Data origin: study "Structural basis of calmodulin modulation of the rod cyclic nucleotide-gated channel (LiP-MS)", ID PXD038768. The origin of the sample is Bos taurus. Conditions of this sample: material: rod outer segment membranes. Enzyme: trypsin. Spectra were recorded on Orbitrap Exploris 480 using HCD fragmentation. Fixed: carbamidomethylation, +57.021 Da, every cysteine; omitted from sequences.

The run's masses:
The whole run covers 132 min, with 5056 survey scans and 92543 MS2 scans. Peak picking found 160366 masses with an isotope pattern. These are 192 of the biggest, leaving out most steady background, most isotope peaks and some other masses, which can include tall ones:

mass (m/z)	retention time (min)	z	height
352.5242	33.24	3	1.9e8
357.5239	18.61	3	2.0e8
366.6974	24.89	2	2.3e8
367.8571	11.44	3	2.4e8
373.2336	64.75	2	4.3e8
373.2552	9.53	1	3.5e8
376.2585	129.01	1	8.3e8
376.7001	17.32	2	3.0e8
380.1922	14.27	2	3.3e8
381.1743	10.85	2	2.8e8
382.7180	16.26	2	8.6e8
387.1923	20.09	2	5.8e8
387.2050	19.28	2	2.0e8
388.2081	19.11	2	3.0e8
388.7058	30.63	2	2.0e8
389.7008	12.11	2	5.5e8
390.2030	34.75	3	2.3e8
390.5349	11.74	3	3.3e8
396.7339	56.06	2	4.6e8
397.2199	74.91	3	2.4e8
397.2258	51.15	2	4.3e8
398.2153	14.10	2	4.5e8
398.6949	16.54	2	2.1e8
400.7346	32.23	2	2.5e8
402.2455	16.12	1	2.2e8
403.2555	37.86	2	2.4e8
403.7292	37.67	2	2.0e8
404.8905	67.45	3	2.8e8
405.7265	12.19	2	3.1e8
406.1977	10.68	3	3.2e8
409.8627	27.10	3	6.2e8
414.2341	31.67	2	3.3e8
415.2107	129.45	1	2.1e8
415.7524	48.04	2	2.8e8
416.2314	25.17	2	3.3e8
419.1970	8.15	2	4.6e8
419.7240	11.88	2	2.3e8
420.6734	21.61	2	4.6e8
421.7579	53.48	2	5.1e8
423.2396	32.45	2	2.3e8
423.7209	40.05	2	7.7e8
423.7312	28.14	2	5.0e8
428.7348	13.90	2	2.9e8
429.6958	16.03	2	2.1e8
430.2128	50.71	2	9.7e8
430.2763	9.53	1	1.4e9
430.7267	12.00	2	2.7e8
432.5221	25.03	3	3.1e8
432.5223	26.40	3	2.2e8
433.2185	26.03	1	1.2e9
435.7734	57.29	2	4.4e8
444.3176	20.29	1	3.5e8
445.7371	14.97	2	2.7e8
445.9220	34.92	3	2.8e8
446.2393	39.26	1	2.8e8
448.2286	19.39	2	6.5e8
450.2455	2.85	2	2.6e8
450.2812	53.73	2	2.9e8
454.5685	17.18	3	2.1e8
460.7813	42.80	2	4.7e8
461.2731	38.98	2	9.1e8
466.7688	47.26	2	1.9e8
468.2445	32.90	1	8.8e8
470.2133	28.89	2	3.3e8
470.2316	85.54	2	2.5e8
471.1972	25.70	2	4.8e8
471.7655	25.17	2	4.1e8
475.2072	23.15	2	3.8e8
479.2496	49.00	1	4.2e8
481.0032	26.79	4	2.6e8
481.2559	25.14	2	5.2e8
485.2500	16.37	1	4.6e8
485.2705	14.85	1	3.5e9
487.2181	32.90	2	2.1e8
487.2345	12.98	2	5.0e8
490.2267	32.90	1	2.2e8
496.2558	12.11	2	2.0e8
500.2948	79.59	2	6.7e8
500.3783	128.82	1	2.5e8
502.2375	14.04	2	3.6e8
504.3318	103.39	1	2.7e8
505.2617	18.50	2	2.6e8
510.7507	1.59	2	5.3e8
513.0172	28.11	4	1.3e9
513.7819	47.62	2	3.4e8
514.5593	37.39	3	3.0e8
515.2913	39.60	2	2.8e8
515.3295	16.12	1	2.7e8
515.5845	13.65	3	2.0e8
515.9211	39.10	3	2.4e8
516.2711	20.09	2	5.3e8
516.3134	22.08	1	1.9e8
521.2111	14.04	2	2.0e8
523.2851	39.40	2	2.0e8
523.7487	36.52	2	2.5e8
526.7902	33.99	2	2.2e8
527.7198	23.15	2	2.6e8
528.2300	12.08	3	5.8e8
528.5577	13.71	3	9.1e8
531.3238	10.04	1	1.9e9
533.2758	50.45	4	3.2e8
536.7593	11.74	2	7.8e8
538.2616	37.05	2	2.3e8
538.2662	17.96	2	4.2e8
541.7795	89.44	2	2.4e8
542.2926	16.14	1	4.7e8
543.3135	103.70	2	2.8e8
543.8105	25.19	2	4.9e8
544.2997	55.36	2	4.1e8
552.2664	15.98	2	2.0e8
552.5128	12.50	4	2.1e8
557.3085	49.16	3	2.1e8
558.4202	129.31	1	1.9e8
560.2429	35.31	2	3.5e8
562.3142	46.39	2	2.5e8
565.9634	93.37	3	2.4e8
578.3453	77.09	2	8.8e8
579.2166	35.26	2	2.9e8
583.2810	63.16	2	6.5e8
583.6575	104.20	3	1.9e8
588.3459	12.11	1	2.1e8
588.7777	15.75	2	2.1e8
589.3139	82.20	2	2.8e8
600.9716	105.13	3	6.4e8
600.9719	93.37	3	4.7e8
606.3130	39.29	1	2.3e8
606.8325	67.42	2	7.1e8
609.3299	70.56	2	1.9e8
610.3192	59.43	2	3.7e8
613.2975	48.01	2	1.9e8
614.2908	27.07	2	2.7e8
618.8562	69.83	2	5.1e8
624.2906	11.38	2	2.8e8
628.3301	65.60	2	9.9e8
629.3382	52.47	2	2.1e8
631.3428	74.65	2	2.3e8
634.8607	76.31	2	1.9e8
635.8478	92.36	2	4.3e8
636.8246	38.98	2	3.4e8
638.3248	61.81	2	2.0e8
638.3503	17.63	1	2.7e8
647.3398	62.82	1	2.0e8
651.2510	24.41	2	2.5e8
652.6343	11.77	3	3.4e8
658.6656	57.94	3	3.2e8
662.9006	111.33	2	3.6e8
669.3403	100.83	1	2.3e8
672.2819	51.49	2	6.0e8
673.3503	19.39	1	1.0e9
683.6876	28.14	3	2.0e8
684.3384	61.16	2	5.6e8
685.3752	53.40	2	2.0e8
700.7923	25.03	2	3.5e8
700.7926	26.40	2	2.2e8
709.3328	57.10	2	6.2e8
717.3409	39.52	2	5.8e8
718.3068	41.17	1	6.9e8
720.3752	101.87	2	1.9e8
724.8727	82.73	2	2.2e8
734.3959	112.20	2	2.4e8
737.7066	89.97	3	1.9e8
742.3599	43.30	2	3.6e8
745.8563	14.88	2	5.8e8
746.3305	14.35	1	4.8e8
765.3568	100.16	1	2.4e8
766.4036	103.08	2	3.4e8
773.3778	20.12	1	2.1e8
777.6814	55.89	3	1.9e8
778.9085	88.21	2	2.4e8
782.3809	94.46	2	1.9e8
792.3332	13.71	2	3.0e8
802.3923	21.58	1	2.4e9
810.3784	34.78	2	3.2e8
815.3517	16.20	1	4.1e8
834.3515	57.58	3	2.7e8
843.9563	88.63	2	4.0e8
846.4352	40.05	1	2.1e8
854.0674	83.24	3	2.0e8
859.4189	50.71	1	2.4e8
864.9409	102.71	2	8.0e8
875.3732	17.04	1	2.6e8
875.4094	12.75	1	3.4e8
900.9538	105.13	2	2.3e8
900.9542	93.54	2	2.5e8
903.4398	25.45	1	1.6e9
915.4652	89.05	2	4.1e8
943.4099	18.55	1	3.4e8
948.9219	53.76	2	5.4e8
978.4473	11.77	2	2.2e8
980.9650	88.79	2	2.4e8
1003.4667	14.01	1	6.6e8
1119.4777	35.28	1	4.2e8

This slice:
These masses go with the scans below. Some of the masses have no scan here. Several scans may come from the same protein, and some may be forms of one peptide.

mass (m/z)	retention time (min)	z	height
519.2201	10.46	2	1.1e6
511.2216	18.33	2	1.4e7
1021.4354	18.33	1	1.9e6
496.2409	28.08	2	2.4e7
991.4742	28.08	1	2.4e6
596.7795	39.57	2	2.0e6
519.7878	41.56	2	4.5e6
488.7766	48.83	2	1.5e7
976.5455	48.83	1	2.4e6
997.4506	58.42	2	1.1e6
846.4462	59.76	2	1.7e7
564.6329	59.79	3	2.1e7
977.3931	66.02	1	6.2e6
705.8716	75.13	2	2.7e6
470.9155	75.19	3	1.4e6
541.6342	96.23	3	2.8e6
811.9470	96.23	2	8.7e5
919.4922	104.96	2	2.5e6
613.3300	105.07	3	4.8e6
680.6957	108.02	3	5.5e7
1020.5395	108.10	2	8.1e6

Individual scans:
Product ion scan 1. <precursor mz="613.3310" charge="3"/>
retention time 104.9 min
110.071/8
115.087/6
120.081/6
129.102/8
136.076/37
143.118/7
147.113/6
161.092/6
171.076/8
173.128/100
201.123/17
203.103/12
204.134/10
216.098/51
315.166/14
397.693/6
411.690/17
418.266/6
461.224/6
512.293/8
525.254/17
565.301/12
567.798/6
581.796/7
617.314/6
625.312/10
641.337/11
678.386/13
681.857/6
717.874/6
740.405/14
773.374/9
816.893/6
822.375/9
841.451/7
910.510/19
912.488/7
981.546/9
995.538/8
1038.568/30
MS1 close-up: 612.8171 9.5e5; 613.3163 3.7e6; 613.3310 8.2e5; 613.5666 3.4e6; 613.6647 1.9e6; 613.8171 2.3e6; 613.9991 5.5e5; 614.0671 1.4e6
Possible peptides:
1. TNVLGDSLGAGIVEHLSR | 0.90
Protein: Excitatory amino acid transporter 1 (SLC1A3, P46411)
Explained peaks:
b2+: 216.10
y10+: 1038.57
y8+: 910.51
y6+: 740.41
b3+: 315.17
y5+: 641.34
y9+: 981.55
y4+: 512.29
immonium H: 110.07

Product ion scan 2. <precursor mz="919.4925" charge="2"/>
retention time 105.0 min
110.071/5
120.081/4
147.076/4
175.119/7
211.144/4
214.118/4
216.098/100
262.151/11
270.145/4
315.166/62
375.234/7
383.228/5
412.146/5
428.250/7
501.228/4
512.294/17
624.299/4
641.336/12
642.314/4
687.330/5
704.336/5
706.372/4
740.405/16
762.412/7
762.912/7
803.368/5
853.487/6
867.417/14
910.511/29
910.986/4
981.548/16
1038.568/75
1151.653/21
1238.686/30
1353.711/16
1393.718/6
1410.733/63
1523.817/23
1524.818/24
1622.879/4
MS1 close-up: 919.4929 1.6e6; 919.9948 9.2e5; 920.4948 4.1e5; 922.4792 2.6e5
The same neutral mass as scan 1, at another charge and at about the same time. The peaks in common include that scan's b2+, b3+, y4+, y5+, y6+, y8+, y9+ and y10+.
Possible peptides:
1. TNVLGDSLGAGIVEHLSR | 0.99
Protein: Excitatory amino acid transporter 1 (SLC1A3, P46411)
Explained peaks:
b2+: 216.10
y10+: 1038.57
y14+: 1410.73
b3+: 315.17
y12+: 1238.69
y8+: 910.51
y15+ iso1: 1524.82
y15+: 1523.82
y11+: 1151.65
y4+: 512.29
y6+: 740.41
y9+: 981.55
y13+: 1353.71
y5+: 641.34
y2+: 262.15
y3+: 375.23
y1+: 175.12
y15++ iso1: 762.91
b4+: 428.25
y15++: 762.41
y14-NH3+: 1393.72
y7+: 853.49
b7+: 687.33
immonium H: 110.07
y16+: 1622.88
int NV: 214.12
precursor-NH3++: 910.99

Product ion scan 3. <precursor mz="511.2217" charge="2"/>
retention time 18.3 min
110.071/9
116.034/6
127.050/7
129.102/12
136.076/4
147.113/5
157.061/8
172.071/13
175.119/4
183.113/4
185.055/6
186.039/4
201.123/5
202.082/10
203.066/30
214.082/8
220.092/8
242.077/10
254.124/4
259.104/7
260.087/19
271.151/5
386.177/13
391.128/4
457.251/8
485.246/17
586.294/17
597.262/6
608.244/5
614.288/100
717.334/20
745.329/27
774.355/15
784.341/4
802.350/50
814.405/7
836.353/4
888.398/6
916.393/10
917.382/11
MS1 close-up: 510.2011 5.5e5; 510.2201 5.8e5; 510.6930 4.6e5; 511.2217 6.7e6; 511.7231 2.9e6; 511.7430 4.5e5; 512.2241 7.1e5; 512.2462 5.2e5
Possible peptides:
1. NRDVEMGNS | 0.99
Protein: Excitatory amino acid transporter 1 (SLC1A3, P46411)
Explained peaks:
b5+: 614.29
b7+: 802.35
y2-NH3+: 203.07
b6+: 745.33
a6+: 717.33
y3-NH3+: 260.09
b4+: 485.25
a5+: 586.29
a7+: 774.36
int GN: 172.07
b3+: 386.18
b8+: 916.39
y2-H2O+: 202.08
y2+: 220.09
a4+: 457.25
y3-H2O+: 259.10
b5-NH3+: 597.26
a8+: 888.40
b2+: 271.15
b2-NH3+: 254.12
y4-NH3+: 391.13
b7-H2O+: 784.34

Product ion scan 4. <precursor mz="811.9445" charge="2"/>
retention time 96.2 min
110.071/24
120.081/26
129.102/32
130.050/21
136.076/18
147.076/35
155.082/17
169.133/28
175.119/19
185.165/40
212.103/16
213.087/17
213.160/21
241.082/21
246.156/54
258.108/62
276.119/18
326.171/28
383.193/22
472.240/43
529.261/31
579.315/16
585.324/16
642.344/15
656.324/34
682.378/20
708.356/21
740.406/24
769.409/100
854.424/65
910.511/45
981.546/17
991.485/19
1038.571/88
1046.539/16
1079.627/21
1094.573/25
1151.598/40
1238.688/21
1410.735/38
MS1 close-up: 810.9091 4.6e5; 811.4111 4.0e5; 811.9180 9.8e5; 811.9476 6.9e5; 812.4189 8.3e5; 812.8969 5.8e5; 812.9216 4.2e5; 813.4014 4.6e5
Compared with scan 2, this peptide measures about 215.10 Da lighter. Shared peaks include scan 2's y1+, y6+, y8+, y9+, y10+, y12+ and y14+. Moved by the same mass: that scan's b4+ to 213.16 (b2+ here), b7+ to 472.24 (b5+ here).
Possible peptides:
1. VLGDSLGAGIVEHLSR | 0.99
Protein: Excitatory amino acid transporter 1 (SLC1A3, P46411)
Explained peaks:
y10+: 1038.57
y8+: 910.51
b5+: 472.24
a2+: 185.17
y14+: 1410.74
y6+: 740.41
immonium H: 110.07
y12+: 1238.69
b2+: 213.16
y1+: 175.12
y9+: 981.55
b6+: 585.32
b7+: 642.34

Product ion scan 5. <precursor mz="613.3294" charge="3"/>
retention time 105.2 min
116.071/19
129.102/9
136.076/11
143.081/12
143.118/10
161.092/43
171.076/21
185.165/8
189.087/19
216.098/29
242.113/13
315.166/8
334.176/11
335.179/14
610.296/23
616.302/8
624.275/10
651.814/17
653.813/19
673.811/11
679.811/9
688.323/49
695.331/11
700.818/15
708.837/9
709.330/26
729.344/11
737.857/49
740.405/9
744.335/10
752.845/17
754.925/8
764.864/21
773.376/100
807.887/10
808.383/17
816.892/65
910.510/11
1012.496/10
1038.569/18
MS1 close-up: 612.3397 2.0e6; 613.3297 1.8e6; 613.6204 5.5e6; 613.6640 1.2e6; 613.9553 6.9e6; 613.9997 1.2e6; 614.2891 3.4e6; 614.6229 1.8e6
The same neutral mass as scan 2, at another charge and at about the same time. Recurring here: that scan's b2+, b3+, y6+, y8+ and y10+.
Possible peptides:
1. TNVLGDSLGAGIVEHLSR | 0.75
2. something else | 0.25
Protein: Excitatory amino acid transporter 1 (SLC1A3, P46411), if the peptide is right
Explained peaks:
b2+: 216.10
y10+: 1038.57
y8+: 910.51
y6+: 740.41
b3+: 315.17

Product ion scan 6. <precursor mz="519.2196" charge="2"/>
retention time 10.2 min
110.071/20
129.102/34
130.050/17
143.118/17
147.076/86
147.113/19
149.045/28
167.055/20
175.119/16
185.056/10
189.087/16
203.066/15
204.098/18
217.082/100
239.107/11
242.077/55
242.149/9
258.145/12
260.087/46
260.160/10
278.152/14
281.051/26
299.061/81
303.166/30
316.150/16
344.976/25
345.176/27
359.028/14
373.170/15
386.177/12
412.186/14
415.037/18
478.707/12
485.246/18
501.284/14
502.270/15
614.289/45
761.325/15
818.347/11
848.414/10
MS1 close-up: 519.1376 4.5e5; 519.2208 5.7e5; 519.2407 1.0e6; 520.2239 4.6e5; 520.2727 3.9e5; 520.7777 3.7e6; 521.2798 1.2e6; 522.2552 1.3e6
Compared with scan 3, this peptide measures about 16.00 Da heavier. The peaks in common include scan 3's b3+, b4+ and b5+. Moved by the same mass: scan 3's b6+ to 761.33, b7+ to 818.35.
Possible peptides:
1. NRDVEM[Oxidation]GNS | 0.99
Protein: Excitatory amino acid transporter 1 (SLC1A3, P46411)
Explained peaks:
y3-NH3+: 260.09
b5+: 614.29
b4+: 485.25
b6+: 761.33
y2-NH3+: 203.07
b3+: 386.18
b7+: 818.35

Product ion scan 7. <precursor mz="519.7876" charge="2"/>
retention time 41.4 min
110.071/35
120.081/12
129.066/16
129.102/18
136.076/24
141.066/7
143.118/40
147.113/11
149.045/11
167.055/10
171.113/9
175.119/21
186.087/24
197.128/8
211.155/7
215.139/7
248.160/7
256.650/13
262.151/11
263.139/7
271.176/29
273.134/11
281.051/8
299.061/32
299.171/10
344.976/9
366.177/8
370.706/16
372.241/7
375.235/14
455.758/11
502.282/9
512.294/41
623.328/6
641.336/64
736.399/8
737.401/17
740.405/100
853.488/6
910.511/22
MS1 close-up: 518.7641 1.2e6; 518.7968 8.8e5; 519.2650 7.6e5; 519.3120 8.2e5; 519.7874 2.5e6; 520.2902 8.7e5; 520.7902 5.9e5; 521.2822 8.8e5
Against scan 4, the neutral mass is about 584.31 Da lighter. Shared peaks include scan 4's y1+, y6+ and y8+.
Possible peptides:
1. GAGIVEHLSR | 0.99
Protein: Excitatory amino acid transporter 1 (SLC1A3, P46411)
Explained peaks:
y6+: 740.41
y5+: 641.34
y4+: 512.29
int GI-CO: 143.12
immonium H: 110.07
a4+: 271.18
b3+: 186.09
y8+: 910.51
y1+: 175.12
y6++: 370.71
b2+: 129.07
y3+: 375.24
y8++: 455.76
y2+: 262.15
b4+: 299.17
int GI: 171.11
int VEH: 366.18
y7+: 853.49
y5-H2O+: 623.33

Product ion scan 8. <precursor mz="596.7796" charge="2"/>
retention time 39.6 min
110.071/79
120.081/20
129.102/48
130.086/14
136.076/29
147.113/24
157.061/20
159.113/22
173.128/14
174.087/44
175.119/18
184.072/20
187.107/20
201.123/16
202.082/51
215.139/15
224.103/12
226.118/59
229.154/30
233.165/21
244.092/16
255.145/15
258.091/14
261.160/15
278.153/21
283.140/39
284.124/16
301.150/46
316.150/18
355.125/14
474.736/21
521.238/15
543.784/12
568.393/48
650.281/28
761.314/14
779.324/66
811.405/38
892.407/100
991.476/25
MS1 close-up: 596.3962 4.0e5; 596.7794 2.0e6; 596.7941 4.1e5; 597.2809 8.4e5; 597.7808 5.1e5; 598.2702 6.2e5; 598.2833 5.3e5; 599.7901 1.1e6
Possible peptides:
1. NSVIEENEMK | 0.99
Protein: Excitatory amino acid transporter 1 (SLC1A3, P46411)
Explained peaks:
y7+: 892.41
y6+: 779.32
b2+: 202.08
y1-H2O+: 129.10
b3+: 301.15
a2+: 174.09
b3-H2O+: 283.14
y5+: 650.28
y8+: 991.48
y1+: 147.11
int SV-CO: 159.11
y2+: 278.15
int SV: 187.11
b2-H2O+: 184.07
b3-NH3+: 284.12
int EN: 244.09
y4+: 521.24
y6-H2O+: 761.31
y1-NH3+: 130.09

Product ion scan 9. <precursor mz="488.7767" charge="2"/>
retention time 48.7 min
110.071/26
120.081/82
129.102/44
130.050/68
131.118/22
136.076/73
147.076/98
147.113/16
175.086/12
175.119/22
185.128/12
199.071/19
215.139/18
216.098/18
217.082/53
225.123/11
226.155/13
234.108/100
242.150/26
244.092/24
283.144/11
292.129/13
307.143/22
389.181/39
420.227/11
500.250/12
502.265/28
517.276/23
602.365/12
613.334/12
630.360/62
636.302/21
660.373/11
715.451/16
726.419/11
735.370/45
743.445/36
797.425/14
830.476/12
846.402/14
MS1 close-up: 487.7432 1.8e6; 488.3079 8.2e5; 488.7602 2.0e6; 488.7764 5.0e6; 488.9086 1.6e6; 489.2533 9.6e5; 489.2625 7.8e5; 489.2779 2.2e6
Possible peptides:
1. KPYQLISQ | 0.99
Protein: Excitatory amino acid transporter 1 (SLC1A3, P46411)
Explained peaks:
y2+: 234.11
y1+: 147.08
immonium Y: 136.08
y1-NH3+: 130.05
b5+: 630.36
y2-NH3+: 217.08
int PYQ: 389.18
b6+: 743.45
int PYQL: 502.27
int QL: 242.15
b4+: 517.28
y2-H2O+: 216.10
a6+: 715.45
b2+: 226.16
int YQ: 292.13
b5-NH3+: 613.33
a5+: 602.37
b7+: 830.48
b4-NH3+: 500.25
b6-NH3+: 726.42

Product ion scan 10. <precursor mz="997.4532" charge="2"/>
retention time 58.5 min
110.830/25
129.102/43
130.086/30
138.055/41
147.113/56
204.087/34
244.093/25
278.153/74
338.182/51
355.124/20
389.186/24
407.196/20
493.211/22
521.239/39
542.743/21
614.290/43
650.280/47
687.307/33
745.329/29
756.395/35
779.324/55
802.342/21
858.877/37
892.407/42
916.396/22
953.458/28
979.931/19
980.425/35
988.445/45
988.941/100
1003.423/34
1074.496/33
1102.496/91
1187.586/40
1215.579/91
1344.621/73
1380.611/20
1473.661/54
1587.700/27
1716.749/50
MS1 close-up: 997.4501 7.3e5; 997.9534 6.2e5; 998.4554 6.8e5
Against scan 8, this peptide measures about 801.35 Da heavier. The peaks in common include that scan's y1+, y2+, y4+, y5+, y6+ and y7+. Shifted by that mass: that scan's b2+ to 1003.42 (b9+ here), b3+ to 1102.50 (b10+ here).
Possible peptides:
1. NRDVEMGNSVIEENEMK | 0.99
Protein: Excitatory amino acid transporter 1 (SLC1A3, P46411)
Explained peaks:
precursor-NH3++: 988.94
b11+: 1215.58
b10+: 1102.50
y2+: 278.15
b12+: 1344.62
y1+: 147.11
y6+: 779.32
b13+: 1473.66
b15+: 1716.75
y5+: 650.28
precursor-H2O++: 988.45
b5+: 614.29
y1-H2O+: 129.10
y7+: 892.41
a11+: 1187.59
y4+: 521.24
b15++: 858.88
b9+: 1003.42
a10+: 1074.50
y1-NH3+: 130.09
b6+: 745.33
b14+: 1587.70
int EN: 244.09
y3-H2O+: 389.19
b9-H2O++: 493.21
b8+: 916.40
b10-H2O++: 542.74
y12+: 1380.61
y3+: 407.20

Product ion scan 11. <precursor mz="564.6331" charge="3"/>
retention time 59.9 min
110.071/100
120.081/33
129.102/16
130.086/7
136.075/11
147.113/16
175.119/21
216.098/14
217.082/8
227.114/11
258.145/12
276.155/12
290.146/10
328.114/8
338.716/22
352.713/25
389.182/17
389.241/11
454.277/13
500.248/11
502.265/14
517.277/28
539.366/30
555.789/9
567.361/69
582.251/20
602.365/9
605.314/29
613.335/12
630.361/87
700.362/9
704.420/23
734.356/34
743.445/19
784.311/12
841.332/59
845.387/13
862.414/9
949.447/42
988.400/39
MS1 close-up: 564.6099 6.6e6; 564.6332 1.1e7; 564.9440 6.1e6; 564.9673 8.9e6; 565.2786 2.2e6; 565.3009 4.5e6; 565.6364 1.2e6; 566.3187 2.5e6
Against scan 9, the neutral mass is about 715.34 Da heavier. Recurring here: that scan's b4+, b5+ and b6+. Moved by the same mass: scan 9's y1+ to 862.41 (y7+ here), y2+ to 949.45 (y8+ here).
Possible peptides:
1. KPYQLISQESEIEK | 0.99
Protein: Excitatory amino acid transporter 1 (SLC1A3, P46411)
Explained peaks:
b5+: 630.36
y8+: 949.45
y6+: 734.36
y5+: 605.31
b4+: 517.28
b6+: 743.45
int PYQ: 389.18
y1-H2O+: 129.10
y1+: 147.11
int PYQL: 502.27
y7-NH3+: 845.39
b5-NH3+: 613.34
y2+: 276.16
y2-H2O+: 258.15
immonium Y: 136.08
y3+: 389.24
b4-NH3+: 500.25
y7+: 862.41
b12-NH3++: 700.36
a5+: 602.37
y1-NH3+: 130.09

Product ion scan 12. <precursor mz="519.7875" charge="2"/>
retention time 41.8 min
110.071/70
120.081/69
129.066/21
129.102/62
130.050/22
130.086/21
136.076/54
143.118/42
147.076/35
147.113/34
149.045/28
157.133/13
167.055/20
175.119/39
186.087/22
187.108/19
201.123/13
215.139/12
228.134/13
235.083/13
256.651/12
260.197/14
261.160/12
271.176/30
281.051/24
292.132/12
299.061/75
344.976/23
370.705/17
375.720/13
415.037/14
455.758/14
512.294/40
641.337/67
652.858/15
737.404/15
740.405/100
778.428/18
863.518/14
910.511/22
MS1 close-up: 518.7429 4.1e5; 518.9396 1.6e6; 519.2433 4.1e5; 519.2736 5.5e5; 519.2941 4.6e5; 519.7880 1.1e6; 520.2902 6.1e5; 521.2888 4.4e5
Same precursor as scan 7 and at about the same time. Recurring here: scan 7's b3+, y1+, y4+, y5+, y6+, y6++, y8+ and y8++.
Possible peptides:
1. GAGIVEHLSR | 0.99
Protein: Excitatory amino acid transporter 1 (SLC1A3, P46411)
Explained peaks:
y6+: 740.41
immonium H: 110.07
y5+: 641.34
y4+: 512.29
y1+: 175.12
b3+: 186.09
y8+: 910.51
b2+: 129.07
y6++: 370.71
y8++: 455.76

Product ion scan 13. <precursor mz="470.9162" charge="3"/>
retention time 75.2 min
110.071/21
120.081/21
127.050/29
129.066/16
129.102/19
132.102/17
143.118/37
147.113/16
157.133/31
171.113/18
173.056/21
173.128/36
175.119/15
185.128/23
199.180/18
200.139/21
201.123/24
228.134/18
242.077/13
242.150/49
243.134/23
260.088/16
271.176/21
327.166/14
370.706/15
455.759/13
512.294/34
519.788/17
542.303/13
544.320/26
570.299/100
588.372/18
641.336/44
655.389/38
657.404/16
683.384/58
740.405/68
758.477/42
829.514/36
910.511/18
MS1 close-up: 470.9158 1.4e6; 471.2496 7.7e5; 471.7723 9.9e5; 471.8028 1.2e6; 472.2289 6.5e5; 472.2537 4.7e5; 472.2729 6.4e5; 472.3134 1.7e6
Against scan 4, the neutral mass is about 212.15 Da lighter. The peaks in common include scan 4's y1+, y6+ and y8+. Moved by the same mass: scan 4's b5+ to 260.09 (b3+ here).
Possible peptides:
1. GDSLGAGIVEHLSR | 0.99
Protein: Excitatory amino acid transporter 1 (SLC1A3, P46411)
Explained peaks:
y6+: 740.41
int LGA: 242.15
y5+: 641.34
y4+: 512.29
immonium H: 110.07
b2+: 173.06
y8+: 910.51
y10++: 519.79
b3+: 260.09
y6++: 370.71
y1+: 175.12
y8++: 455.76
b3-H2O+: 242.08

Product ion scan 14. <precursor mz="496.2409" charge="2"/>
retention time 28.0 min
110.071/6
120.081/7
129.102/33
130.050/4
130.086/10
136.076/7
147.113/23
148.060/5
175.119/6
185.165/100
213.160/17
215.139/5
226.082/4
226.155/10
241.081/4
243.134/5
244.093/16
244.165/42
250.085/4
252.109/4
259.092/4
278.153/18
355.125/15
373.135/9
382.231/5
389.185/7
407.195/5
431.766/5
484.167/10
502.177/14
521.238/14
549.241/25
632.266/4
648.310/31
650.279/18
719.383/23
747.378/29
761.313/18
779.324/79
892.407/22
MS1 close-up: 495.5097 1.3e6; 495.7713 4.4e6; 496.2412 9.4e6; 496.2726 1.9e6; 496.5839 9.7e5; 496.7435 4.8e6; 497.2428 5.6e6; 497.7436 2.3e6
Against scan 8, the neutral mass is about 201.08 Da lighter. Recurring here: that scan's y1+, y2+, y4+, y5+, y6+ and y7+.
Possible peptides:
1. VIEENEMK | 0.99
Protein: Excitatory amino acid transporter 1 (SLC1A3, P46411)
Explained peaks:
a2+: 185.17
y6+: 779.32
y1-H2O+: 129.10
y1+: 147.11
y7+: 892.41
y6-H2O+: 761.31
y2+: 278.15
y5+: 650.28
b2+: 213.16
int EN: 244.09
int EEN-H2O: 355.13
int EENE: 502.18
y4+: 521.24
y1-NH3+: 130.09
int EEN: 373.14
y3-H2O+: 389.19
y3+: 407.20
int IE-CO: 215.14
int IE: 243.13
int EN-H2O: 226.08
int EE: 259.09
int EE-H2O: 241.08
y5-H2O+: 632.27

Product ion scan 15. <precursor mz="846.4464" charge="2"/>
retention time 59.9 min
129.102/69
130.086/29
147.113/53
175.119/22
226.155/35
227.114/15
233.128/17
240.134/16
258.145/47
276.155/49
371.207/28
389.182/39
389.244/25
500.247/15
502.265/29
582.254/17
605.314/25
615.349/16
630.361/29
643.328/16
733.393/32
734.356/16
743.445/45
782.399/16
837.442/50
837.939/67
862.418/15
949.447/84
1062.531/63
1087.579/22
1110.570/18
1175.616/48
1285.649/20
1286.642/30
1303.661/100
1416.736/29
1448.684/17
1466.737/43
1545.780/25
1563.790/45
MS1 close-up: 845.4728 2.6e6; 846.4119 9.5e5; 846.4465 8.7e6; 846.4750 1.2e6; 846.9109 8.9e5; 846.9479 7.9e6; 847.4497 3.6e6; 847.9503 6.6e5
Same neutral mass as scan 11, at another charge and at about the same time. Recurring here: scan 11's b6+, y1+, y2+, y3+, y5+, y6+, y7+ and y8+.
Possible peptides:
1. KPYQLISQESEIEK | 0.99
Protein: Excitatory amino acid transporter 1 (SLC1A3, P46411)
Explained peaks:
b11+: 1303.66
y8+: 949.45
y1-H2O+: 129.10
precursor-NH3++: 837.94
y9+: 1062.53
y1+: 147.11
precursor-H2O++: 837.44
y2+: 276.16
y10+: 1175.62
y2-H2O+: 258.15
b6+: 743.45
y13+: 1563.79
y12+: 1466.74
int PYQ: 389.18
b2+: 226.16
b11-H2O+ iso1: 1286.64
b12+: 1416.74
int PYQL: 502.27
y1-NH3+: 130.09
b5+: 630.36
b3-H2O+: 371.21
y3+: 389.24
b13+: 1545.78
y5+: 605.31
b9+: 1087.58
b11-H2O+: 1285.65
b11-H2O++: 643.33
int PYQLI: 615.35
y6+: 734.36
y13++: 782.40
b4-NH3+: 500.25
y7+: 862.42

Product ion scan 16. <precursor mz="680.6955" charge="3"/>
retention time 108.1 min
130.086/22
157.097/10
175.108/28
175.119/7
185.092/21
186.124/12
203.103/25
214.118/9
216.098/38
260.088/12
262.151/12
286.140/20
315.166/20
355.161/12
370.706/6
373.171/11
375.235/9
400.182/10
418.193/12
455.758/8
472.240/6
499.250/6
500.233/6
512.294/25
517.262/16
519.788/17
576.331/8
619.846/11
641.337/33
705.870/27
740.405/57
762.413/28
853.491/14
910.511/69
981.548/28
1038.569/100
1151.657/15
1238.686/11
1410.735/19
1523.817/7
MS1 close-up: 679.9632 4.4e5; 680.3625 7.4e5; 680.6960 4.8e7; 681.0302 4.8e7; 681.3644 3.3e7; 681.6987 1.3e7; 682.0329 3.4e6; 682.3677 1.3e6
Relative to scan 1, this peptide measures about 202.09 Da heavier. Shared peaks include scan 1's y4+, y5+, y6+, y8+, y9+ and y10+. Shifted by that mass: that scan's b2+ to 418.19 (b4+ here), b3+ to 517.26 (b5+ here).
Possible peptides:
1. TTTNVLGDSLGAGIVEHLSR | 0.99
Protein: Excitatory amino acid transporter 1 (SLC1A3, P46411)
Explained peaks:
y10+: 1038.57
y8+: 910.51
y6+: 740.41
int TN: 216.10
y5+: 641.34
y9+: 981.55
y15++: 762.41
a2+: 175.11
y14++: 705.87
b2+: 203.10
y4+: 512.29
b2-H2O+: 185.09
b3-H2O+: 286.14
int TNV: 315.17
y14+: 1410.74
y10++: 519.79
b5+: 517.26
y11+: 1151.66
y7+: 853.49
b4+: 418.19
y2+: 262.15
int NV-CO: 186.12
int GDS: 260.09
int LGDS: 373.17
y12++: 619.85
y12+: 1238.69
b4-H2O+: 400.18
int NV: 214.12
y3+: 375.24
y11++: 576.33
y8++: 455.76
y15+: 1523.82
y1+: 175.12
y6++: 370.71
b5-H2O+: 499.25
b5-NH3+: 500.23

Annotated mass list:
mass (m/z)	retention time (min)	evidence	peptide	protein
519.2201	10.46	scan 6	NRDVEM[Oxidation]GNS	SLC1A3
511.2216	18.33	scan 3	NRDVEMGNS	SLC1A3
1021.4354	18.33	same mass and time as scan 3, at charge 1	NRDVEMGNS	SLC1A3
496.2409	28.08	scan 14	VIEENEMK	SLC1A3
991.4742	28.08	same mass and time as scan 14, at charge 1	VIEENEMK	SLC1A3
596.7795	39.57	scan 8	NSVIEENEMK	SLC1A3
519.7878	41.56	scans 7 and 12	GAGIVEHLSR	SLC1A3
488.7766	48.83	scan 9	KPYQLISQ	SLC1A3
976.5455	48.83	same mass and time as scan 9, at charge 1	KPYQLISQ	SLC1A3
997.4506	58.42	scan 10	NRDVEMGNSVIEENEMK	SLC1A3
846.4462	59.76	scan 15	KPYQLISQESEIEK	SLC1A3
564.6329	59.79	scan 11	KPYQLISQESEIEK	SLC1A3
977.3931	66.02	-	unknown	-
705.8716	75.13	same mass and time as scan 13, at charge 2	GDSLGAGIVEHLSR	SLC1A3
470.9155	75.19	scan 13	GDSLGAGIVEHLSR	SLC1A3
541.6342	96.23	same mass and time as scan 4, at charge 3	VLGDSLGAGIVEHLSR	SLC1A3
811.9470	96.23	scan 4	VLGDSLGAGIVEHLSR	SLC1A3
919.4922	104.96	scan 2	TNVLGDSLGAGIVEHLSR	SLC1A3
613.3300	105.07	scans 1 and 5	TNVLGDSLGAGIVEHLSR	SLC1A3
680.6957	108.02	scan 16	TTTNVLGDSLGAGIVEHLSR	SLC1A3
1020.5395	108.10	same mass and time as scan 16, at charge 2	TTTNVLGDSLGAGIVEHLSR	SLC1A3

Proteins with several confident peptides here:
- Scans 1, 2, 3, 4, 6, 7, 8, 9, 10, 11, 12, 13, 14, 15 and 16: 11 peptides of Excitatory amino acid transporter 1 (SLC1A3, P46411). These scans cover residues 480-499 and 504-534 of its 542 residues. Scan 5 may belong here too.